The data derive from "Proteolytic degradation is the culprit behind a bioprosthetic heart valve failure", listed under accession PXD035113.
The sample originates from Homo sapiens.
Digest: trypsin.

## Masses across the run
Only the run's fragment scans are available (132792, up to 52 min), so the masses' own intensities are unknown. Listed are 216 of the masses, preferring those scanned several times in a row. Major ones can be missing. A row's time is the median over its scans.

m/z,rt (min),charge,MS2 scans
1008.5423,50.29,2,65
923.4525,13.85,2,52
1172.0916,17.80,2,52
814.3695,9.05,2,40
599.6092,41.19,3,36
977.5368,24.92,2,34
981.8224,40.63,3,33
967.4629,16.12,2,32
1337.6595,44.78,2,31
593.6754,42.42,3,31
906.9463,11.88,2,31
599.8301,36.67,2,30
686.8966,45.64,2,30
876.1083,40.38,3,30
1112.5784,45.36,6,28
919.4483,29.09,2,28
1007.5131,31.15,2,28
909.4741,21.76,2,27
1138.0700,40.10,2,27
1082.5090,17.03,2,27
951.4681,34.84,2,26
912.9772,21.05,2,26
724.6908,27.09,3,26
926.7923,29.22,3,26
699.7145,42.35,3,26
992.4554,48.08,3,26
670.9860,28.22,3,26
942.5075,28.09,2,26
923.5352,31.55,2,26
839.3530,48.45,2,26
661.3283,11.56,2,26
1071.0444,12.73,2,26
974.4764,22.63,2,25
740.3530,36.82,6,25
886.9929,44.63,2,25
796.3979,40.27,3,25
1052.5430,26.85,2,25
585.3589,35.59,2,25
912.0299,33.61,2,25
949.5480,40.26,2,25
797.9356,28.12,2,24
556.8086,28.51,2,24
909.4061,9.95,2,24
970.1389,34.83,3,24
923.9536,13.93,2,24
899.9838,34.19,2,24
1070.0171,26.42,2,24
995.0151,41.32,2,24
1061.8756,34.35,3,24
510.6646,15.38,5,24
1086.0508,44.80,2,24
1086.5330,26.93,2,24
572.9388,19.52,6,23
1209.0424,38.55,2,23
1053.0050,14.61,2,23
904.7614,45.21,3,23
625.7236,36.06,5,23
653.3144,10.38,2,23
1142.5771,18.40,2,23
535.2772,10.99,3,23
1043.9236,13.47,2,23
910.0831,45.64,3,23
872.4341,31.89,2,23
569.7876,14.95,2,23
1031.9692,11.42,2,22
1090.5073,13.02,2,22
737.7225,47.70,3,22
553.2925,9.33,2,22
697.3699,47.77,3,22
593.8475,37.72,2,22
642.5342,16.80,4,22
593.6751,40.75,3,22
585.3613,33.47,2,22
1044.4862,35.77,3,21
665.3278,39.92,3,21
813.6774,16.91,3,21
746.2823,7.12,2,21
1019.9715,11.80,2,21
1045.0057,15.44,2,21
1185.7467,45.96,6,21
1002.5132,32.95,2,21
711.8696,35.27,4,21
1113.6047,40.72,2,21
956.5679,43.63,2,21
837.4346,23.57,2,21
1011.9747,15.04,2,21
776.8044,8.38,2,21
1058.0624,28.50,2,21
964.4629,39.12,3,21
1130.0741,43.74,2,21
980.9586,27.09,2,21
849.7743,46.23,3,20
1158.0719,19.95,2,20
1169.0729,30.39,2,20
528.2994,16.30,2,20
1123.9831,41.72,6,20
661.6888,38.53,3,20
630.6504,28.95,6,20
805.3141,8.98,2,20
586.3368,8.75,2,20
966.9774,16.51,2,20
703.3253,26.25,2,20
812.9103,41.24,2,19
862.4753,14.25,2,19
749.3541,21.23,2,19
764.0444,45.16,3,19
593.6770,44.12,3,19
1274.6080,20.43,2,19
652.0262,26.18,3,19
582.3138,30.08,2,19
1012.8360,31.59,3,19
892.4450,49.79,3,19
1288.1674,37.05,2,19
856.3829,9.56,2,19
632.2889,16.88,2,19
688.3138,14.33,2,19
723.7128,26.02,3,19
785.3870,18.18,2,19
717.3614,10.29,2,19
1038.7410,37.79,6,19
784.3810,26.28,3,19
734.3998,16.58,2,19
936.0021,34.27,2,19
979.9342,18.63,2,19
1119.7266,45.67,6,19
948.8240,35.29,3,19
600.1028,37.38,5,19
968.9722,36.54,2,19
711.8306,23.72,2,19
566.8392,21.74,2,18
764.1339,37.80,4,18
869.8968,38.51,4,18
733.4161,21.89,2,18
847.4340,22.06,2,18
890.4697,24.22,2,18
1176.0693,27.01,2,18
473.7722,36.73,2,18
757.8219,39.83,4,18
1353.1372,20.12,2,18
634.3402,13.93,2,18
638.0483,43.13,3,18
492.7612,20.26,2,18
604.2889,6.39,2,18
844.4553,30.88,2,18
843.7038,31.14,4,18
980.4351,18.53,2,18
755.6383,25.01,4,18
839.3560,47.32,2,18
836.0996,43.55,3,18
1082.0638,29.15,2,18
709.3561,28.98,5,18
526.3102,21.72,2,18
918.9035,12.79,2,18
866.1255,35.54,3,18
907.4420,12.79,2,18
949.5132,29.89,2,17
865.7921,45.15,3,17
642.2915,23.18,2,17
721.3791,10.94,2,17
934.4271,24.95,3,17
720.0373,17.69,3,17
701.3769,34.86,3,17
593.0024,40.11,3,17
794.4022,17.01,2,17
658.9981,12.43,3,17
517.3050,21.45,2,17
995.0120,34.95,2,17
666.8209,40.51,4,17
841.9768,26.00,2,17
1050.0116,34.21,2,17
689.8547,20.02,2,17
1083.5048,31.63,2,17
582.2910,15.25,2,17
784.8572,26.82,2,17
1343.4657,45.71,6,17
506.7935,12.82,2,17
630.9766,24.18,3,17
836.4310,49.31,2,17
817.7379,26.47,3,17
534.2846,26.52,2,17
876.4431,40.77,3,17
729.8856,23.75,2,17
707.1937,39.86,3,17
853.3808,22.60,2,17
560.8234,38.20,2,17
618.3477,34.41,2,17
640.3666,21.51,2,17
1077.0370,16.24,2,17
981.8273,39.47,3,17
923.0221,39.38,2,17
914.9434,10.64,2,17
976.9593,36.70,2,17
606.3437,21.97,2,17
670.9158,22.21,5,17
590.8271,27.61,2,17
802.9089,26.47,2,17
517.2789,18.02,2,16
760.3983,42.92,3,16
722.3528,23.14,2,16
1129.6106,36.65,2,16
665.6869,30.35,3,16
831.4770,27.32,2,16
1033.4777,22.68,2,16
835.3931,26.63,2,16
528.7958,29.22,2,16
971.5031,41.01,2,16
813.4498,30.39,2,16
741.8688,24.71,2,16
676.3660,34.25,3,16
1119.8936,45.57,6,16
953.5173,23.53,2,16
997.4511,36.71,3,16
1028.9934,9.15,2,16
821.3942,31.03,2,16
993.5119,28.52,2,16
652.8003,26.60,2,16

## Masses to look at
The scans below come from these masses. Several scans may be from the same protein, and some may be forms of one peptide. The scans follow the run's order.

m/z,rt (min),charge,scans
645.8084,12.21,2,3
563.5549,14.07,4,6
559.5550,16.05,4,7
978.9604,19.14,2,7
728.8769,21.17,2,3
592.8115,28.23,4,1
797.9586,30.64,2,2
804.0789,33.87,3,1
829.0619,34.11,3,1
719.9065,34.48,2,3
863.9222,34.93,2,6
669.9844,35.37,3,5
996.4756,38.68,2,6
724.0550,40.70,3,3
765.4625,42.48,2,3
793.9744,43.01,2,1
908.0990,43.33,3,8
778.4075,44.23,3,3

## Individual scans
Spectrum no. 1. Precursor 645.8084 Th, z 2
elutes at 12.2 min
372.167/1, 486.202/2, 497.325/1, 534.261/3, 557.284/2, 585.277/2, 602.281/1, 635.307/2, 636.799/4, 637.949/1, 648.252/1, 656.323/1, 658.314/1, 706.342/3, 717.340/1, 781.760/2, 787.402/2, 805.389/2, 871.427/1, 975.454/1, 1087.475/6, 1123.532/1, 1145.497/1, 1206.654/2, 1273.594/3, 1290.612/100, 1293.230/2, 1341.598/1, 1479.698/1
Interpreted peaks: -
Suggested sequence: no peptide assigned

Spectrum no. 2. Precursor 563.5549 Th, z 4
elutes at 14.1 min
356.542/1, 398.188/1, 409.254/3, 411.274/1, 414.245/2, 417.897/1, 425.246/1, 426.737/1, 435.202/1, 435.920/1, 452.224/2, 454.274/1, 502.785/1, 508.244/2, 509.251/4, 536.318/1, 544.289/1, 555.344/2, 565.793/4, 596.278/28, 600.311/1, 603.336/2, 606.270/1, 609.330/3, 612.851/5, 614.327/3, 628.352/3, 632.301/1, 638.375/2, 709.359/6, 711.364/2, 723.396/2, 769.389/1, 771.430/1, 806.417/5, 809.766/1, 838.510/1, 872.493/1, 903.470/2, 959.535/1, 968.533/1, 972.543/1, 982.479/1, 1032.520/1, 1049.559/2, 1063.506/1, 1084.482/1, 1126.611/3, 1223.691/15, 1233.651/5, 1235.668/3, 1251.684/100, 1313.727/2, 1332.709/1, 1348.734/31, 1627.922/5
Interpreted peaks:
1251.684  b11
1348.734  b12
596.278  y6
1223.691  a11
709.359  y7
806.417  y8
509.251  y5
614.327  b5
452.224  y4
903.470  y9
723.396  b13++
414.245  b3
417.897  b11+++
435.202  y4-NH3
454.274  internal-SLRP
Suggested sequence: KREEAP[+15.9949]SLRPAPPPISGGGYR (confidence 30%) / KREEAPSLRP[+15.9949]APPPISGGGYR (confidence 30%) / KREEAPSLRPAP[+15.9949]PPISGGGYR (confidence 10%) / something unlisted (confidence 30%)
The site of the modification is ambiguous.
Protein: Fibrinogen beta chain (FGB, P02675), if the peptide is right

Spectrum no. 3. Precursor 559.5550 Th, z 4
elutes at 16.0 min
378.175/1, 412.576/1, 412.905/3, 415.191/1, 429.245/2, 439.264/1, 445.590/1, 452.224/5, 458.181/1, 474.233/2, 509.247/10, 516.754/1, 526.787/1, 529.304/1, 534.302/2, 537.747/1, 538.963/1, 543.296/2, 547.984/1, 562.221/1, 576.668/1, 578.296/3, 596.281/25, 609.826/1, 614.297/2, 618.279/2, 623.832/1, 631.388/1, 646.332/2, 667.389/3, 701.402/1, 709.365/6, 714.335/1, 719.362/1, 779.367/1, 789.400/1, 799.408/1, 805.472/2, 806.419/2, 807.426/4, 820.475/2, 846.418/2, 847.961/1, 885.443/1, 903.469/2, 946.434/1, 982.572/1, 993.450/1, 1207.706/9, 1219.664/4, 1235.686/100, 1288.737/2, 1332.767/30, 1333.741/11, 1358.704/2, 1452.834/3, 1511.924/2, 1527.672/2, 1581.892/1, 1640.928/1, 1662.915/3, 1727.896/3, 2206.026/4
Interpreted peaks:
1235.686  b11
596.281  y6
509.247  y5
709.365  y7
452.224  y4
534.302  b9++
820.475  b15++
543.296  b4
903.469  y9
806.419  y8
415.191  internal-REE
378.175  y3-NH3
789.400  y8-NH3
Suggested sequence: KREEAPSLRPAPPPISGGGYR (confidence 90%)
Protein: Fibrinogen beta chain (FGB, P02675)

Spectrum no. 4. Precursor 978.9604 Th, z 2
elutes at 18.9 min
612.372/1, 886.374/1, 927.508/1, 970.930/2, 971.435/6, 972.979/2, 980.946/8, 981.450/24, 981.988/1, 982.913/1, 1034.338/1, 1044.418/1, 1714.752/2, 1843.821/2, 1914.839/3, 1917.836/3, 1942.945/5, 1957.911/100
Interpreted peaks:
1843.821  y15
612.372  b5
1044.418  y8
Suggested sequence: IQKLESDVSAQMEYC[+57.0215]R (confidence 60%) / something unlisted (confidence 40%)
Protein: Fibrinogen beta chain (FGB, P02675), if the peptide is right

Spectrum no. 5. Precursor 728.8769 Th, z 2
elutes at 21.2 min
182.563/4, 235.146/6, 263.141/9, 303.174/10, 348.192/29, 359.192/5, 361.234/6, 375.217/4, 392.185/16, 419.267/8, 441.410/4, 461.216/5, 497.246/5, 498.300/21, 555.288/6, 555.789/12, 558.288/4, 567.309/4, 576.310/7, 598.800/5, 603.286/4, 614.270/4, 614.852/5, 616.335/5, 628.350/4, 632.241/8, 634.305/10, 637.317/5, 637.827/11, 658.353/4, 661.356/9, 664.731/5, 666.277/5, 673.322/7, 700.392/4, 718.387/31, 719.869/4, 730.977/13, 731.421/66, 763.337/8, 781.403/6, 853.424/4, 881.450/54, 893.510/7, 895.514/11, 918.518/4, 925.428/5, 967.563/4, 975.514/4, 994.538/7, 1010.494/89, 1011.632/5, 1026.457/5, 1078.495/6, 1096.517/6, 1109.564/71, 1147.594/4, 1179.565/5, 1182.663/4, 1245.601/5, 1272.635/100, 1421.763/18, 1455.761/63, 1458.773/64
Interpreted peaks:
1272.635  y10
1010.494  y8
1109.564  y9
881.450  y7
718.387  y6
348.192  b3
498.300  y4
392.185  internal-YVE
661.356  y5
263.141  internal-YV
576.310  b5
235.146  internal-YV-CO
1096.517  b9
1078.495  b9-H2O
555.288  y9++
497.246  y8-NH3++
558.288  b5-H2O
719.869  precursor-H2O++
Suggested sequence: AIYVEYGYHITK (confidence 99%)
Protein: Phosphopentomutase (PGM2, Q96G03)

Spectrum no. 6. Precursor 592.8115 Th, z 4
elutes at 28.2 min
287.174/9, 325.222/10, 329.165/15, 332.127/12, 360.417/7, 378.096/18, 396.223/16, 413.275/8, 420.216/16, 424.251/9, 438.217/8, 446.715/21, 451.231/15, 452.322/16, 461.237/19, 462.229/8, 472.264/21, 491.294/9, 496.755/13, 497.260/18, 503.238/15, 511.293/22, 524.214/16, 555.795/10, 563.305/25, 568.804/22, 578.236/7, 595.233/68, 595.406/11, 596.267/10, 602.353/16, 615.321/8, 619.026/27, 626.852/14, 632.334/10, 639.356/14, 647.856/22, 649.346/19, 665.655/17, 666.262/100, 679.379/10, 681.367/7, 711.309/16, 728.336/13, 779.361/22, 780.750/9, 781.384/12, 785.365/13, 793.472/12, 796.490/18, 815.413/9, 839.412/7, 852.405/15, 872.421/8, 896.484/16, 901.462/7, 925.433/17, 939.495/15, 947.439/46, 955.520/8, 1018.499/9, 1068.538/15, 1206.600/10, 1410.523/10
Interpreted peaks:
666.262  y6
595.233  y5
947.439  y9
779.361  y7
711.309  b8
596.267  b7
1018.499  y10
413.275  internal-SLVL
839.412  b9
Suggested sequence: HSTGGVGDKVSLVLAPALAAC[+57.0215]GC[+57.0215]K (confidence 90%)
Protein: Thymidine phosphorylase (TYMP, P19971)

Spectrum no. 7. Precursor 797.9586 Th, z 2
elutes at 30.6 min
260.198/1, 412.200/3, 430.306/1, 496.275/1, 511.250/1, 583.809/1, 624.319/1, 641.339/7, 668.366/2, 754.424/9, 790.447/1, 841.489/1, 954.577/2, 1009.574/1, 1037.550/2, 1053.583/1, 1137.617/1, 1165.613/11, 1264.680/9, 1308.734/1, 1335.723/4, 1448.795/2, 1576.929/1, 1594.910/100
Interpreted peaks:
1594.910  precursor
1165.613  b10
754.424  b7
1264.680  b11
641.339  b6
1335.723  b12
412.200  internal-PWQ
1037.550  b9
668.366  b12++
954.577  y8
1448.795  b13
841.489  y7
260.198  y2
624.319  b6-NH3
1137.617  a10
430.306  y4
Suggested sequence: RAQLGDLPWQVAIK (confidence 99%)
Protein: Complement factor I (CFI, P05156)

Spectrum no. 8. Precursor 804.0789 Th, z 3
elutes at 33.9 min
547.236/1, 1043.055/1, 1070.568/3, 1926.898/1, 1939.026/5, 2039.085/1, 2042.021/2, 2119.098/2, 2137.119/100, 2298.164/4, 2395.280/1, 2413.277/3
Interpreted peaks:
2137.119  y18
1939.026  y16
2119.098  y18-H2O
Suggested sequence: LC[+57.0215]PTGC[+57.0215]QLQEALLQQERPIR (confidence 60%) / something unlisted (confidence 40%)
Protein: Fibrinogen beta chain (FGB, P02675), if the peptide is right

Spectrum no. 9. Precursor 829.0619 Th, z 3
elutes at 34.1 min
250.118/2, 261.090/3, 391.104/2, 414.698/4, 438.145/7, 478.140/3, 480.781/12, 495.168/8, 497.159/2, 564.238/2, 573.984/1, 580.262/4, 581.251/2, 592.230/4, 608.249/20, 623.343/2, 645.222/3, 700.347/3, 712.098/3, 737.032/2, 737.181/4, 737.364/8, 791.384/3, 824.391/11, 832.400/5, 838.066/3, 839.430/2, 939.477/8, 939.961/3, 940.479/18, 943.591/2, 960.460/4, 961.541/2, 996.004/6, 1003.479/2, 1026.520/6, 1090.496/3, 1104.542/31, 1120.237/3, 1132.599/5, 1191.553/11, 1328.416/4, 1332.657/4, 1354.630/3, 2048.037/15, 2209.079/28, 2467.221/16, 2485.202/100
Interpreted peaks:
1104.542  y19++
608.249  b5
2048.037  y18
480.781  y8++
939.477  y16++
495.168  b4
438.145  b3
996.004  y17++
1132.599  y10
478.140  b4-NH3
261.090  b2-NH3
623.343  y11++
250.118  a2
Suggested sequence: NYC[+57.0215]GLPGEYWLGN[+0.9840]DKISQLTR (confidence 30%) / NYC[+57.0215]GLPGEYWLGNDKISQ[+0.9840]LTR (confidence 5%) / something unlisted (confidence 65%)
The site of the modification is ambiguous.
Protein: Fibrinogen beta chain (FGB, P02675), if the peptide is right

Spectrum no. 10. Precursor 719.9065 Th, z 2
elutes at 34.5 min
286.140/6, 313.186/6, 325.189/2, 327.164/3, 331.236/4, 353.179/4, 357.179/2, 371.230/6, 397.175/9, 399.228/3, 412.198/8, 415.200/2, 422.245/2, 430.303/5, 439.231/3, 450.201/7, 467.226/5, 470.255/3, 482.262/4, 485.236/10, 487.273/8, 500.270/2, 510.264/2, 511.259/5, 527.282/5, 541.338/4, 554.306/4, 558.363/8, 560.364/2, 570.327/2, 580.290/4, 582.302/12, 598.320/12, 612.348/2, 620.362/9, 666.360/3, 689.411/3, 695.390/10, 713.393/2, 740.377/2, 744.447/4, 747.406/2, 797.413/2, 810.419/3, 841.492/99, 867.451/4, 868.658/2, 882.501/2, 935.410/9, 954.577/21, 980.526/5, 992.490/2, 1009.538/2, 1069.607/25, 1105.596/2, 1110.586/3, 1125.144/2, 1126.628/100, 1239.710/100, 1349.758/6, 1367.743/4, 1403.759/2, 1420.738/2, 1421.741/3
Relative to scan 7, this peptide measures about 156.10 Da lighter. Recurring here: that scan's y4, y7 and y8. Moved by the same mass: that scan's b6 to 485.236 (b5 here), b7 to 598.320 (b6 here).
Interpreted peaks:
1126.628  y10
1239.710  y11
841.492  y7
1069.607  y9
954.577  y8
582.302  internal-PWQVA
598.320  b6
485.236  b5
695.390  internal-PWQVAI
620.362  y11++
412.198  internal-PWQ
558.363  y5
1349.758  y12-H2O
313.186  b3
286.140  internal-LGD
430.303  y4
467.226  b5-H2O
541.338  y5-NH3
331.236  y3
744.447  y6
353.179  b4-NH3
570.327  a6
992.490  b9-NH3
Suggested sequence: AQLGDLPWQVAIK (confidence 99%)
Protein: Complement factor I (CFI, P05156)

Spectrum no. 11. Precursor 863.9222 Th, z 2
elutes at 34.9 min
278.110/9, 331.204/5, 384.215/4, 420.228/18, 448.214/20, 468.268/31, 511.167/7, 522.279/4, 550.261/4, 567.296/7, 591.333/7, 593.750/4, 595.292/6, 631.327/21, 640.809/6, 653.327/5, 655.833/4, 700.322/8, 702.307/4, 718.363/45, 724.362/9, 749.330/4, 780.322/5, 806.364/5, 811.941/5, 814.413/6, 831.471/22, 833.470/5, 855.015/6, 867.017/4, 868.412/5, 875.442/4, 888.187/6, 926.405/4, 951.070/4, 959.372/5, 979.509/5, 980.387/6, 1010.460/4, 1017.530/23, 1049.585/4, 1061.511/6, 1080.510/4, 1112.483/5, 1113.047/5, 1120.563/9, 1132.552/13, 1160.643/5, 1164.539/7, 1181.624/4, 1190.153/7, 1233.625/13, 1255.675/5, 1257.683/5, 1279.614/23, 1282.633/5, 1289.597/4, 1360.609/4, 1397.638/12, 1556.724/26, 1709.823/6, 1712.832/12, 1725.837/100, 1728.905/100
Interpreted peaks:
718.363  y6
468.268  y4
1556.724  y12
1017.530  y8
1279.614  y10
631.327  y5
448.214  b4
1132.552  y9
814.413  y7-NH3
595.292  b5
331.204  y3
550.261  internal-WISY
Suggested sequence: VANYFDWISYHVGR (confidence 99%)
Protein: Complement factor I (CFI, P05156)

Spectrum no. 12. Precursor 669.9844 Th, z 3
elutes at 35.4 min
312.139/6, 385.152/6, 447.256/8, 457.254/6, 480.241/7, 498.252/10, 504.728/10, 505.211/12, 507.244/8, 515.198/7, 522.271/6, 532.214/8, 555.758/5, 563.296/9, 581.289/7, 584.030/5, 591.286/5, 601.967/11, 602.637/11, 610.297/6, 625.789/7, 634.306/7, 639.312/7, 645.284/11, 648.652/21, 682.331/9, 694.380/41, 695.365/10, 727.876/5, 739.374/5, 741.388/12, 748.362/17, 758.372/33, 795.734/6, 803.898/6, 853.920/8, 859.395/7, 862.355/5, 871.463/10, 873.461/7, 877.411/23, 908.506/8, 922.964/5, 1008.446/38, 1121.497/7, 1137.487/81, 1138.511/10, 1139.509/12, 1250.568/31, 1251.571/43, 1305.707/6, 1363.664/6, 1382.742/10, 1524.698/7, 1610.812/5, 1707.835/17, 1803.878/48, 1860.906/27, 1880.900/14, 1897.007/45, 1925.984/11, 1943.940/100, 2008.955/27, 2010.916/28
Interpreted peaks:
1137.487  y9
1803.878  y15
1251.571  y10 13C
694.380  b7-CH4SO
1008.446  y8
758.372  b7
1250.568  y10
1860.906  y16
877.411  y7
648.652  precursor-CH4SO+++
748.362  y6
645.284  b6
601.967  y15+++
871.463  b8
504.728  y8++
682.331  y11++
532.214  b5
853.920  y14++
447.256  y4
581.289  b6-CH4SO
859.395  y7-H2O
625.789  y10++
1363.664  y11
385.152  b4-H2O
Suggested sequence: M[+15.9949]GPTELLIEMEDWKGDK (confidence 99%)
Protein: Fibrinogen beta chain (FGB, P02675)

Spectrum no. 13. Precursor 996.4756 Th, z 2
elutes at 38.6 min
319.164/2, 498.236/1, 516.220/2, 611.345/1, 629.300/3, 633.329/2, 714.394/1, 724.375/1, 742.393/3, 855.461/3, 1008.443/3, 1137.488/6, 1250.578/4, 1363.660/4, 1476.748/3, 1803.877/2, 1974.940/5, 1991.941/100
Relative to scan 12, this peptide measures about 15.99 Da lighter. Recurring here: that scan's y8, y9, y10, y11 and y15. Shifted by that mass: scan 12's b5 to 516.220, b6 to 629.300, b7 to 742.393, b8 to 855.461.
Interpreted peaks:
1991.941  precursor
1137.488  y9
1363.660  y11
1250.578  y10
1476.748  y12
629.300  b6
855.461  b8
742.393  b7
1008.443  y8
633.329  y5
516.220  b5
1803.877  y15
319.164  y3
724.375  b7-H2O
Suggested sequence: MGPTELLIEMEDWKGDK (confidence 99%)
Protein: Fibrinogen beta chain (FGB, P02675)

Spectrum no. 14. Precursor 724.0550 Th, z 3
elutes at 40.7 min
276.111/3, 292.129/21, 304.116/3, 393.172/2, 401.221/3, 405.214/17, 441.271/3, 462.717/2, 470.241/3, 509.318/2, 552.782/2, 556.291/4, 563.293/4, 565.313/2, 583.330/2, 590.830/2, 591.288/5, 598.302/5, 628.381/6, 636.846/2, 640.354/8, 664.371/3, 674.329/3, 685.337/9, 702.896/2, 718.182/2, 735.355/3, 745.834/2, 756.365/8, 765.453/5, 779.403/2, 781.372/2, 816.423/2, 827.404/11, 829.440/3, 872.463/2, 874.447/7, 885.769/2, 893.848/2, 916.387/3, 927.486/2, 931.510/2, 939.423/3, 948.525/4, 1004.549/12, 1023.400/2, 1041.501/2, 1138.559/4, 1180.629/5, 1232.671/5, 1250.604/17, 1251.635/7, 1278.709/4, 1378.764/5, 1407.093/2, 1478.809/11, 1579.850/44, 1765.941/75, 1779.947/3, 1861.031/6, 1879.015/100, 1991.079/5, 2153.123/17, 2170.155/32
Interpreted peaks:
1879.015  y15
1765.941  y14
1579.850  y13
2170.155  precursor
292.129  b2
405.214  b3
1478.809  y12
874.447  b7-H2O
1861.031  y15-H2O
628.381  y5
591.288  b4
1278.709  y10
563.293  a4
674.329  b5-H2O
401.221  internal-IWT
931.510  y15-NH3++
Suggested sequence: YQIWTTVVDWIHPDLKR (confidence 90%)
Protein: Complement factor I (CFI, P05156)

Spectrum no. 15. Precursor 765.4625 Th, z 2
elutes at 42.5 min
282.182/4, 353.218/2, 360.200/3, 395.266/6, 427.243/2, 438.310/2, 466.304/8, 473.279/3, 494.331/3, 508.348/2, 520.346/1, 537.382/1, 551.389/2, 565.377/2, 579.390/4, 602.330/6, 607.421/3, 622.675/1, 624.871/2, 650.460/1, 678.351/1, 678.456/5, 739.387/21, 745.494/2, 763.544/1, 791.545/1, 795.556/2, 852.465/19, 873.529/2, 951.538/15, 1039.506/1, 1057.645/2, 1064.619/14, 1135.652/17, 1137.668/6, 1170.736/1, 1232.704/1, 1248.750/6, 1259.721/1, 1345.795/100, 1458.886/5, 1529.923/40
Interpreted peaks:
1345.795  y13
1529.923  precursor
739.387  y7
852.465  y8
1135.652  y11
951.538  y9
1064.619  y10
466.304  b5
602.330  y6
395.266  b4
1248.750  y12
1458.886  y14
678.456  b7
282.182  b3
579.390  b6
607.421  internal-PLALVL
360.200  y4
473.279  y5
624.871  y12++
438.310  a5
1057.645  b10
551.389  a6
763.544  a8
791.545  b8
650.460  a7
1170.736  b11
Suggested sequence: ALPLALVLHELGAGR (confidence 99%)
Protein: Thymidine phosphorylase (TYMP, P19971)

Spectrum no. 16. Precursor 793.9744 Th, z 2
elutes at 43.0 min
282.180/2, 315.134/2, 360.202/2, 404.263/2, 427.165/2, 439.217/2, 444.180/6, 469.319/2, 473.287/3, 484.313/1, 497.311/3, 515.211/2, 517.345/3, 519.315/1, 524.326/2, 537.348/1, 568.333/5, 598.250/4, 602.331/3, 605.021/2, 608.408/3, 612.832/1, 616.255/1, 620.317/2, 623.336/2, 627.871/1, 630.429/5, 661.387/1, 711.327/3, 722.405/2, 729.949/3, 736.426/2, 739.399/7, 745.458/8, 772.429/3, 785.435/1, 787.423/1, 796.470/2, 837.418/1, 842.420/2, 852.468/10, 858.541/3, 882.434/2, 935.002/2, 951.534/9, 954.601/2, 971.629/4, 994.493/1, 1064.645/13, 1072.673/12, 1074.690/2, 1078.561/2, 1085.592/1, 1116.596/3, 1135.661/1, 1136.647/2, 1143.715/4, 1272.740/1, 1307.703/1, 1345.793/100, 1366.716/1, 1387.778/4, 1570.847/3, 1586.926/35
Against scan 15, the neutral mass is about 57.02 Da heavier. The peaks in common include scan 15's y4, y5, y6, y7, y8, y9, y11 and y13.
Interpreted peaks:
1345.793  y13
1064.645  y10
852.468  y8
951.534  y9
739.399  y7
568.333  y11++
473.287  y5
602.331  y6
729.949  y14++
282.180  internal-PLA
360.202  y4
484.313  b9-H2O++
1135.661  y11
Suggested sequence: [+57.0215]-ALPLALVLHELGAGR (confidence 85%) / something unlisted (confidence 15%)
Protein: Thymidine phosphorylase (TYMP, P19971)

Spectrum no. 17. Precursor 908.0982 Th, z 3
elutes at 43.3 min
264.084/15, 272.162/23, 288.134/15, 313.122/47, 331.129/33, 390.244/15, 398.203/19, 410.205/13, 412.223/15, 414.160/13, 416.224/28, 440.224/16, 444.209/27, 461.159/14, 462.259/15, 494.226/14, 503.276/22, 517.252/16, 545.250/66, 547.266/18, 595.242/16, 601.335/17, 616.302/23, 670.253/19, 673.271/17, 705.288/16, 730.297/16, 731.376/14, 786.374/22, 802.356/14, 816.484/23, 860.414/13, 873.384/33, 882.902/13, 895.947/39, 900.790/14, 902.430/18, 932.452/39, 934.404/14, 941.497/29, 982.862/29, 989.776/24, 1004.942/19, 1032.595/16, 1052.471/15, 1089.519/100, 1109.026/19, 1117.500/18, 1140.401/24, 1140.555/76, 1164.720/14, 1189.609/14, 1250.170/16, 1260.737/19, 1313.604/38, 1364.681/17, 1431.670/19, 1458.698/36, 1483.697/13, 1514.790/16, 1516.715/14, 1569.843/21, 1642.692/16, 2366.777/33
Interpreted peaks:
1089.519  y19++
545.250  b6
895.947  y15++
331.129  b4
941.497  y8
444.209  b5
272.162  internal-GIT
902.430  precursor-NH3+++
705.288  b7
461.159  internal-GGC[+57.0215]W
Suggested sequence: DASGITC[+57.0215]GGIYIGGC[+57.0215]WILTAAHC[+57.0215]LR (confidence 90%)
Protein: Complement factor I (CFI, P05156)

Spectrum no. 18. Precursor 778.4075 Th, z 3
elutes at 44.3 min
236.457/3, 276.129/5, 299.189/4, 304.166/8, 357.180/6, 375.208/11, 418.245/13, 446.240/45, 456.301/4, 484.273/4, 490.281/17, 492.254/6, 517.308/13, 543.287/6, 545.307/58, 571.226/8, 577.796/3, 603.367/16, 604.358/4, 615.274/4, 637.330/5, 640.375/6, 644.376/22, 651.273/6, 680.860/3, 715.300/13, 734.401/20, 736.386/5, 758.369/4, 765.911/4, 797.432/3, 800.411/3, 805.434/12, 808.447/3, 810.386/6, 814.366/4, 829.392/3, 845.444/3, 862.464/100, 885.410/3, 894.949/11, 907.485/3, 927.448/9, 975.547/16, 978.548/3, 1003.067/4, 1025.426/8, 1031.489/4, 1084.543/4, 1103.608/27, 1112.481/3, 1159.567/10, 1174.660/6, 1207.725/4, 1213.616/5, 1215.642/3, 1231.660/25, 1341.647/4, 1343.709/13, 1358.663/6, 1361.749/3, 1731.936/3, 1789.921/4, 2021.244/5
Interpreted peaks:
862.464  y8
545.307  b6
446.240  b5
1103.608  y10
1231.660  y12
644.376  b7
734.401  y6
490.281  y4
603.367  y5
975.547  y9
418.245  a5
805.434  y7
375.208  b4
894.949  y18++
1159.567  b13
304.166  b3
1174.660  y11
1358.663  b15
1341.647  b15-NH3
1084.543  b12-H2O
845.444  y8-NH3
680.860  y13++
797.432  b9-H2O
Suggested sequence: GFVAAVVNGSAQ[+0.9840]GAQIGAMLMAIR (confidence 70%) / GFVAAVVN[+0.9840]GSAQGAQIGAMLMAIR (confidence 30%)
The site of the modification is ambiguous.
Protein: Thymidine phosphorylase (TYMP, P19971)

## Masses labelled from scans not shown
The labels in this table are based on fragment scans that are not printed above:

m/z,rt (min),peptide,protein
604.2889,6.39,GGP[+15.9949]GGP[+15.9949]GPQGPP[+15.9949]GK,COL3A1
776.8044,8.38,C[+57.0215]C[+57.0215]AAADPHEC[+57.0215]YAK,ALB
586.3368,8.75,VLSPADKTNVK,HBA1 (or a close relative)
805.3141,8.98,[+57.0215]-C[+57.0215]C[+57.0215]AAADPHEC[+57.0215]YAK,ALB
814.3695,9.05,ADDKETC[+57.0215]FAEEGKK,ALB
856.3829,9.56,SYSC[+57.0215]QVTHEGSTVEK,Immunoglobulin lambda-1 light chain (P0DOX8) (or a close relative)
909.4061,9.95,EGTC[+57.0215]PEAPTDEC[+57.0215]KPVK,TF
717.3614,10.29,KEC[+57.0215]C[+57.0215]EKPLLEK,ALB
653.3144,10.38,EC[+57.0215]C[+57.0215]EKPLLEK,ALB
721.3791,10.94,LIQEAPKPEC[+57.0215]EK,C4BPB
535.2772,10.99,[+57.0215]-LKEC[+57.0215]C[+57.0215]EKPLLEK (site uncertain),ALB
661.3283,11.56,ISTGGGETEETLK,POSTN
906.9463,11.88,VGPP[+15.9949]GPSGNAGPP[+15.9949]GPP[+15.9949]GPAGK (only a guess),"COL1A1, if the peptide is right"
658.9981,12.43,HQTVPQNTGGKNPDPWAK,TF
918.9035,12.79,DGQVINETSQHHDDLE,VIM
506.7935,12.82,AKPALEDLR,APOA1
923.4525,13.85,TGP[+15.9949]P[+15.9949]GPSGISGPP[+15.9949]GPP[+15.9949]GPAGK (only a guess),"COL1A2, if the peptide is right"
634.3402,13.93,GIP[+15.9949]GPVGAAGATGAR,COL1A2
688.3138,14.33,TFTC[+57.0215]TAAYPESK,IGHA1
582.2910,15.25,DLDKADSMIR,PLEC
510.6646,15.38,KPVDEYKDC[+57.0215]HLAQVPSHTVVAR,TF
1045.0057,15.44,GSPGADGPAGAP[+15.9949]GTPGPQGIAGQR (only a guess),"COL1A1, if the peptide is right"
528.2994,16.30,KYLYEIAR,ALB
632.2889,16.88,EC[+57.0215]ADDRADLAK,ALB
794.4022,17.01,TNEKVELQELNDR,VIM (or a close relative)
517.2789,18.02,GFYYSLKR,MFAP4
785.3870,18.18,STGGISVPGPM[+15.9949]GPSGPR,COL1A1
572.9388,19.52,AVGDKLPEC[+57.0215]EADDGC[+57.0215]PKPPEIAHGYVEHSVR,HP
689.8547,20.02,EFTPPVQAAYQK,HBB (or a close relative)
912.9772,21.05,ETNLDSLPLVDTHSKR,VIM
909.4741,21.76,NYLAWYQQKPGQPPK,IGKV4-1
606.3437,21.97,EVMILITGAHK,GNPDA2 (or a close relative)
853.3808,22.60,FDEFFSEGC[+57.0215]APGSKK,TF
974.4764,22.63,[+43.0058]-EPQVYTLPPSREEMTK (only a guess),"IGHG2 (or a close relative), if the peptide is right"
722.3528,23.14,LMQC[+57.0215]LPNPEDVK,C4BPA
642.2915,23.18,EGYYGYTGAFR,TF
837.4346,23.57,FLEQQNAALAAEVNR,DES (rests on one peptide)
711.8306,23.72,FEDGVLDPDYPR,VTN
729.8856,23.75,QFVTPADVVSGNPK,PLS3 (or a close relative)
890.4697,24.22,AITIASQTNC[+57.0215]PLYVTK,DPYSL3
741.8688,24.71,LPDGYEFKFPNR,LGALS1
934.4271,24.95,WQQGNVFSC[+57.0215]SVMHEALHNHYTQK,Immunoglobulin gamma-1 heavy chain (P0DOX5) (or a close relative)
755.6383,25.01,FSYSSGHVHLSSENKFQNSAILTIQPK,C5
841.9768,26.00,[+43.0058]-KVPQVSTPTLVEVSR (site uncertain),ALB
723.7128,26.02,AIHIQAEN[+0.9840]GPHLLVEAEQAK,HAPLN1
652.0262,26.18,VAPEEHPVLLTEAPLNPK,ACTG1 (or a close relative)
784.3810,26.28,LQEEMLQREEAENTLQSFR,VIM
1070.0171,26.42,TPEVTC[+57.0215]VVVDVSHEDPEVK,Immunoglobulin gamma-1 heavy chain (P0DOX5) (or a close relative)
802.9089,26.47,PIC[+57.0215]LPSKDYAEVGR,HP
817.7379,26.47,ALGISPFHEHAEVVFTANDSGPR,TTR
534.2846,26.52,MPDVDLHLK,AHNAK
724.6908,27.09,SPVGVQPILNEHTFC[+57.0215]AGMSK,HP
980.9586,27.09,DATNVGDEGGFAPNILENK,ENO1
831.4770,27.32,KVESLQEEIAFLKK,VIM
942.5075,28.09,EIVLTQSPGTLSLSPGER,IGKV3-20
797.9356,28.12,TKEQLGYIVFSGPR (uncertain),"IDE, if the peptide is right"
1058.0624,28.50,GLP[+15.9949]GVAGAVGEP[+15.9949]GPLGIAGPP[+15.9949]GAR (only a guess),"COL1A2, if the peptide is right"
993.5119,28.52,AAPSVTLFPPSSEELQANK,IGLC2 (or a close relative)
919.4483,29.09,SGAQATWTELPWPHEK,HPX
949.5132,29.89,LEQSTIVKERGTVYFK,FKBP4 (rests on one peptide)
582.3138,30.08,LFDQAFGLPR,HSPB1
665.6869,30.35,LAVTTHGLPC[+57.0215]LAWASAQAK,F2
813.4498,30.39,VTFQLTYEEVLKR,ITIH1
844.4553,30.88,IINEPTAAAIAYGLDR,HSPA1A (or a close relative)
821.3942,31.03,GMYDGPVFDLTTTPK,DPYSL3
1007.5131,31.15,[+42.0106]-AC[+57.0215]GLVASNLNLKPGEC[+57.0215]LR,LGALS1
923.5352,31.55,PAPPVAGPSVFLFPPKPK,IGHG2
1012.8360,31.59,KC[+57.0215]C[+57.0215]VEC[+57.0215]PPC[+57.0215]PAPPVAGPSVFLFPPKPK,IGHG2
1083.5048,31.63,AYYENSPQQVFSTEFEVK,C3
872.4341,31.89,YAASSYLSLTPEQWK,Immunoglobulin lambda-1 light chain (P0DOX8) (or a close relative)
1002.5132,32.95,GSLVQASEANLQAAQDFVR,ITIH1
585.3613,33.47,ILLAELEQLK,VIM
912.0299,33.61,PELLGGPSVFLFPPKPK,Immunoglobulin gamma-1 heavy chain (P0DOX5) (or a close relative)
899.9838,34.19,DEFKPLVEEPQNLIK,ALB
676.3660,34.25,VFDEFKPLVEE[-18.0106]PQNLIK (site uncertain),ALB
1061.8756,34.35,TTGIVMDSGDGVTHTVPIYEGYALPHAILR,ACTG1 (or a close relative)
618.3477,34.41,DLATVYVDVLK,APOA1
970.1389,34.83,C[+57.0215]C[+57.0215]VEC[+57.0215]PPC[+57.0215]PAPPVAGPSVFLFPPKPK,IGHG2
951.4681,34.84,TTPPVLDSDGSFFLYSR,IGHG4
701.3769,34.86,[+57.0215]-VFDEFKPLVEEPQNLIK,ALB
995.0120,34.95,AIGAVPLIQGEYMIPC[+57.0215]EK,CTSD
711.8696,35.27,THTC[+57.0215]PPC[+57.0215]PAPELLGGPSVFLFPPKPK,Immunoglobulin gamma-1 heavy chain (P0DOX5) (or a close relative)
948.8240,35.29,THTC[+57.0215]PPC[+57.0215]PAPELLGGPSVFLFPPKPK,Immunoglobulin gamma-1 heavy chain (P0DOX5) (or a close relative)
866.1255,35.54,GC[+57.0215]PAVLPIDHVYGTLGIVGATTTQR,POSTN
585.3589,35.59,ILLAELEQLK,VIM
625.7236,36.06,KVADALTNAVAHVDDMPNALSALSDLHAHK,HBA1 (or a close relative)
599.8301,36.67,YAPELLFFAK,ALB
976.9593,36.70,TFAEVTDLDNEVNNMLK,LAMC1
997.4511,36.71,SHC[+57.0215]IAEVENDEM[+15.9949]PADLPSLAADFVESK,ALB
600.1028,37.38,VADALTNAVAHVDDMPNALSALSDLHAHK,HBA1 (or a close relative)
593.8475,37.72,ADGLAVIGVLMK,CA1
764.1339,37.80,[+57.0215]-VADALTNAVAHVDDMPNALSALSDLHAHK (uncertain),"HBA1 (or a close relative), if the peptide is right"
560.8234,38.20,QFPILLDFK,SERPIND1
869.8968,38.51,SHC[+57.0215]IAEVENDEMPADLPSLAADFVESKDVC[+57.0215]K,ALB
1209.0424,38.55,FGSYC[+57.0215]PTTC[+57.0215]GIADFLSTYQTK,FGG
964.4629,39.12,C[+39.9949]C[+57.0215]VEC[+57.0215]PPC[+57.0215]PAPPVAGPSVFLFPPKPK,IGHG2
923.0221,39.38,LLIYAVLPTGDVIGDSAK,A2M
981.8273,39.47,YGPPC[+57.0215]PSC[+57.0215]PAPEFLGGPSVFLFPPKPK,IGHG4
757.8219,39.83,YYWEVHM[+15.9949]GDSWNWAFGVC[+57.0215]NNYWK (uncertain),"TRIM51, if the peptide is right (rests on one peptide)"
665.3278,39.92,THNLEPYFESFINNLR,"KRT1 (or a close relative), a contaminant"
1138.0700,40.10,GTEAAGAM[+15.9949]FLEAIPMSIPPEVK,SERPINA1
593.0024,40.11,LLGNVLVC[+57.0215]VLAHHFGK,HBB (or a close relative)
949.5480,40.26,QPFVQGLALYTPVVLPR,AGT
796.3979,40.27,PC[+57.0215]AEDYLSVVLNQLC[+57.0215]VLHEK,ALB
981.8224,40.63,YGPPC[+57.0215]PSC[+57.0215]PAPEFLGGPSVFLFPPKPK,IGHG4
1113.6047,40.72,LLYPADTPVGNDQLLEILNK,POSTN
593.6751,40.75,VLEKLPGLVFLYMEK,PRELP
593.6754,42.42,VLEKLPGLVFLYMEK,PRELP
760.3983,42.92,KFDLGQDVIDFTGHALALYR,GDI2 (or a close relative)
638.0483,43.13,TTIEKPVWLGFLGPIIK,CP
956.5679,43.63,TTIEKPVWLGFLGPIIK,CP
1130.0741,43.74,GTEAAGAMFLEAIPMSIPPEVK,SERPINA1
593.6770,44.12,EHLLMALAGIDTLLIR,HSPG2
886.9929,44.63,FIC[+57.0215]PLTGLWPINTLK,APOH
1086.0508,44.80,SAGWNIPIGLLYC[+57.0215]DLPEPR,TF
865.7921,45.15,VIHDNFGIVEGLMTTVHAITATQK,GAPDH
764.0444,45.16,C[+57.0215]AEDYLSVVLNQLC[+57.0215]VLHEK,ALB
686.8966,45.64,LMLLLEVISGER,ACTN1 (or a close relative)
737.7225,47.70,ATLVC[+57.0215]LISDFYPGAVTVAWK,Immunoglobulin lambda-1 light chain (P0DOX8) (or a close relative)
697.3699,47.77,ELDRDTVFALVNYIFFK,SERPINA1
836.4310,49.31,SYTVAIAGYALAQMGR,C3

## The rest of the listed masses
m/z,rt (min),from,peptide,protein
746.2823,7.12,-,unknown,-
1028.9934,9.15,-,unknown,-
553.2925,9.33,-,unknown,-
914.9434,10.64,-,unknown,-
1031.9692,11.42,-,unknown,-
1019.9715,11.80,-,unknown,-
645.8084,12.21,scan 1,unknown,-
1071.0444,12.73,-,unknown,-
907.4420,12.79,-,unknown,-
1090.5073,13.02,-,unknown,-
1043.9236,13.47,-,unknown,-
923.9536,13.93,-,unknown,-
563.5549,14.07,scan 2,KREEAP[+15.9949]SLRPAPPPISGGGYR (only a guess),"FGB, if the peptide is right"
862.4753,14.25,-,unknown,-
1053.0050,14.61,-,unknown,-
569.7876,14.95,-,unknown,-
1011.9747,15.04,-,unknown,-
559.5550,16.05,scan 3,KREEAPSLRPAPPPISGGGYR,FGB
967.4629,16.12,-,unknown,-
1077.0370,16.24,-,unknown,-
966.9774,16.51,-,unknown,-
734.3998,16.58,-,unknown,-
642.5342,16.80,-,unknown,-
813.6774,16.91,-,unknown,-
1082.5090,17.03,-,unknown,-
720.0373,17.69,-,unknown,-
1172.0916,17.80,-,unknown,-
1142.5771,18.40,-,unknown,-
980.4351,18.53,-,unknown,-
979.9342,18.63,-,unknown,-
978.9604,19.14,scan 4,IQKLESDVSAQMEYC[+57.0215]R (uncertain),"FGB, if the peptide is right"
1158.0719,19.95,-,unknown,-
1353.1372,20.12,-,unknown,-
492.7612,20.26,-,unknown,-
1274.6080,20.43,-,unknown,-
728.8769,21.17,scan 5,AIYVEYGYHITK,PGM2
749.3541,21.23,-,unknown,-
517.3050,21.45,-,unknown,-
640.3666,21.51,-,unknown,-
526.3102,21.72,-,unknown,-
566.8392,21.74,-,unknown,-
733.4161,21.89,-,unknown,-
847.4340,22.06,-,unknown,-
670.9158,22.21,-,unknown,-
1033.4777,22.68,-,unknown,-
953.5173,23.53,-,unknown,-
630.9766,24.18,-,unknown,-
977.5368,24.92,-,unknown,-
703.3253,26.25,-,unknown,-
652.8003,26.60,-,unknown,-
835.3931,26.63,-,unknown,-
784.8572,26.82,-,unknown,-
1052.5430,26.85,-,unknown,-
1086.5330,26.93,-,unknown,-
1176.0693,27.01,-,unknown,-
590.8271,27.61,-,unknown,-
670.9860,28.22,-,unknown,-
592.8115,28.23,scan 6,HSTGGVGDKVSLVLAPALAAC[+57.0215]GC[+57.0215]K,TYMP
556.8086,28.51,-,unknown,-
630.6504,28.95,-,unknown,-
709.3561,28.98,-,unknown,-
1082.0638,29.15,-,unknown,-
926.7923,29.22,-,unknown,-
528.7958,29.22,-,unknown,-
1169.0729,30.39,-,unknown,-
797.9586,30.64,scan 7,RAQLGDLPWQVAIK,CFI
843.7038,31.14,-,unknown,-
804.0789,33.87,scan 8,LC[+57.0215]PTGC[+57.0215]QLQEALLQQERPIR (uncertain),"FGB, if the peptide is right"
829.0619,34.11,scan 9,NYC[+57.0215]GLPGEYWLGN[+0.9840]DKISQLTR (only a guess),"FGB, if the peptide is right"
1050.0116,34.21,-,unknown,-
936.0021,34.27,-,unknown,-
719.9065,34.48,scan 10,AQLGDLPWQVAIK,CFI
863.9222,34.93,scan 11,VANYFDWISYHVGR,CFI
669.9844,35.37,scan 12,M[+15.9949]GPTELLIEMEDWKGDK,FGB
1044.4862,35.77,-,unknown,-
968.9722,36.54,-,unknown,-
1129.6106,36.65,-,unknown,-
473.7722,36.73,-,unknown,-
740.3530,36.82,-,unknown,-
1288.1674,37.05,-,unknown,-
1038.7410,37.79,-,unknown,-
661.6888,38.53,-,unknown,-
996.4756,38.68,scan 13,MGPTELLIEMEDWKGDK,FGB
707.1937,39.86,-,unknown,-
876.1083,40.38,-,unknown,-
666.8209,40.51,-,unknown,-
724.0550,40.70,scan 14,YQIWTTVVDWIHPDLKR,CFI
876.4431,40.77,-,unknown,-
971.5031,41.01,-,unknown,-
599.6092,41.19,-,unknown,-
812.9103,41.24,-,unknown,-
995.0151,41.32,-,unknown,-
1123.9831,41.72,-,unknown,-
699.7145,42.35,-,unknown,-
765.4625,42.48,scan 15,ALPLALVLHELGAGR,TYMP
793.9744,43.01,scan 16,[+57.0215]-ALPLALVLHELGAGR,TYMP
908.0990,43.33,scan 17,DASGITC[+57.0215]GGIYIGGC[+57.0215]WILTAAHC[+57.0215]LR,CFI
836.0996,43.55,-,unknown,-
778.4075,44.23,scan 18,GFVAAVVNGSAQ[+0.9840]GAQIGAMLMAIR (site uncertain),TYMP
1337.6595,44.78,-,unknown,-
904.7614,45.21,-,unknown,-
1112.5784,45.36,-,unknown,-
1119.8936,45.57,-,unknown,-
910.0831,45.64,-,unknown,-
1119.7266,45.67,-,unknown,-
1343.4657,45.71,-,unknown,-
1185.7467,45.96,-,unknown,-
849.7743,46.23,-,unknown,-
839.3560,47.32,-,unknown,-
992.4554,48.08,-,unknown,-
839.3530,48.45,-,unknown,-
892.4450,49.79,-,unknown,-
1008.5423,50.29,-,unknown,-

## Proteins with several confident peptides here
- Scans 3, 12 and 13: 2 peptides of Fibrinogen beta chain (FGB, P02675). These scans cover residues 52-72 and 335-351 of its 491 residues. Scans 2, 4, 8 and 9 may belong here too.
- Scans 6, 15, 16 and 18: 3 peptides of Thymidine phosphorylase (TYMP, P19971). These scans cover residues 56-79, 116-139 and 394-408 of its 482 residues.
- Scans 7, 10, 11, 14 and 17: 5 peptides of Complement factor I (CFI, P05156). These scans cover residues 345-383, 390-406 and 562-575 of its 583 residues.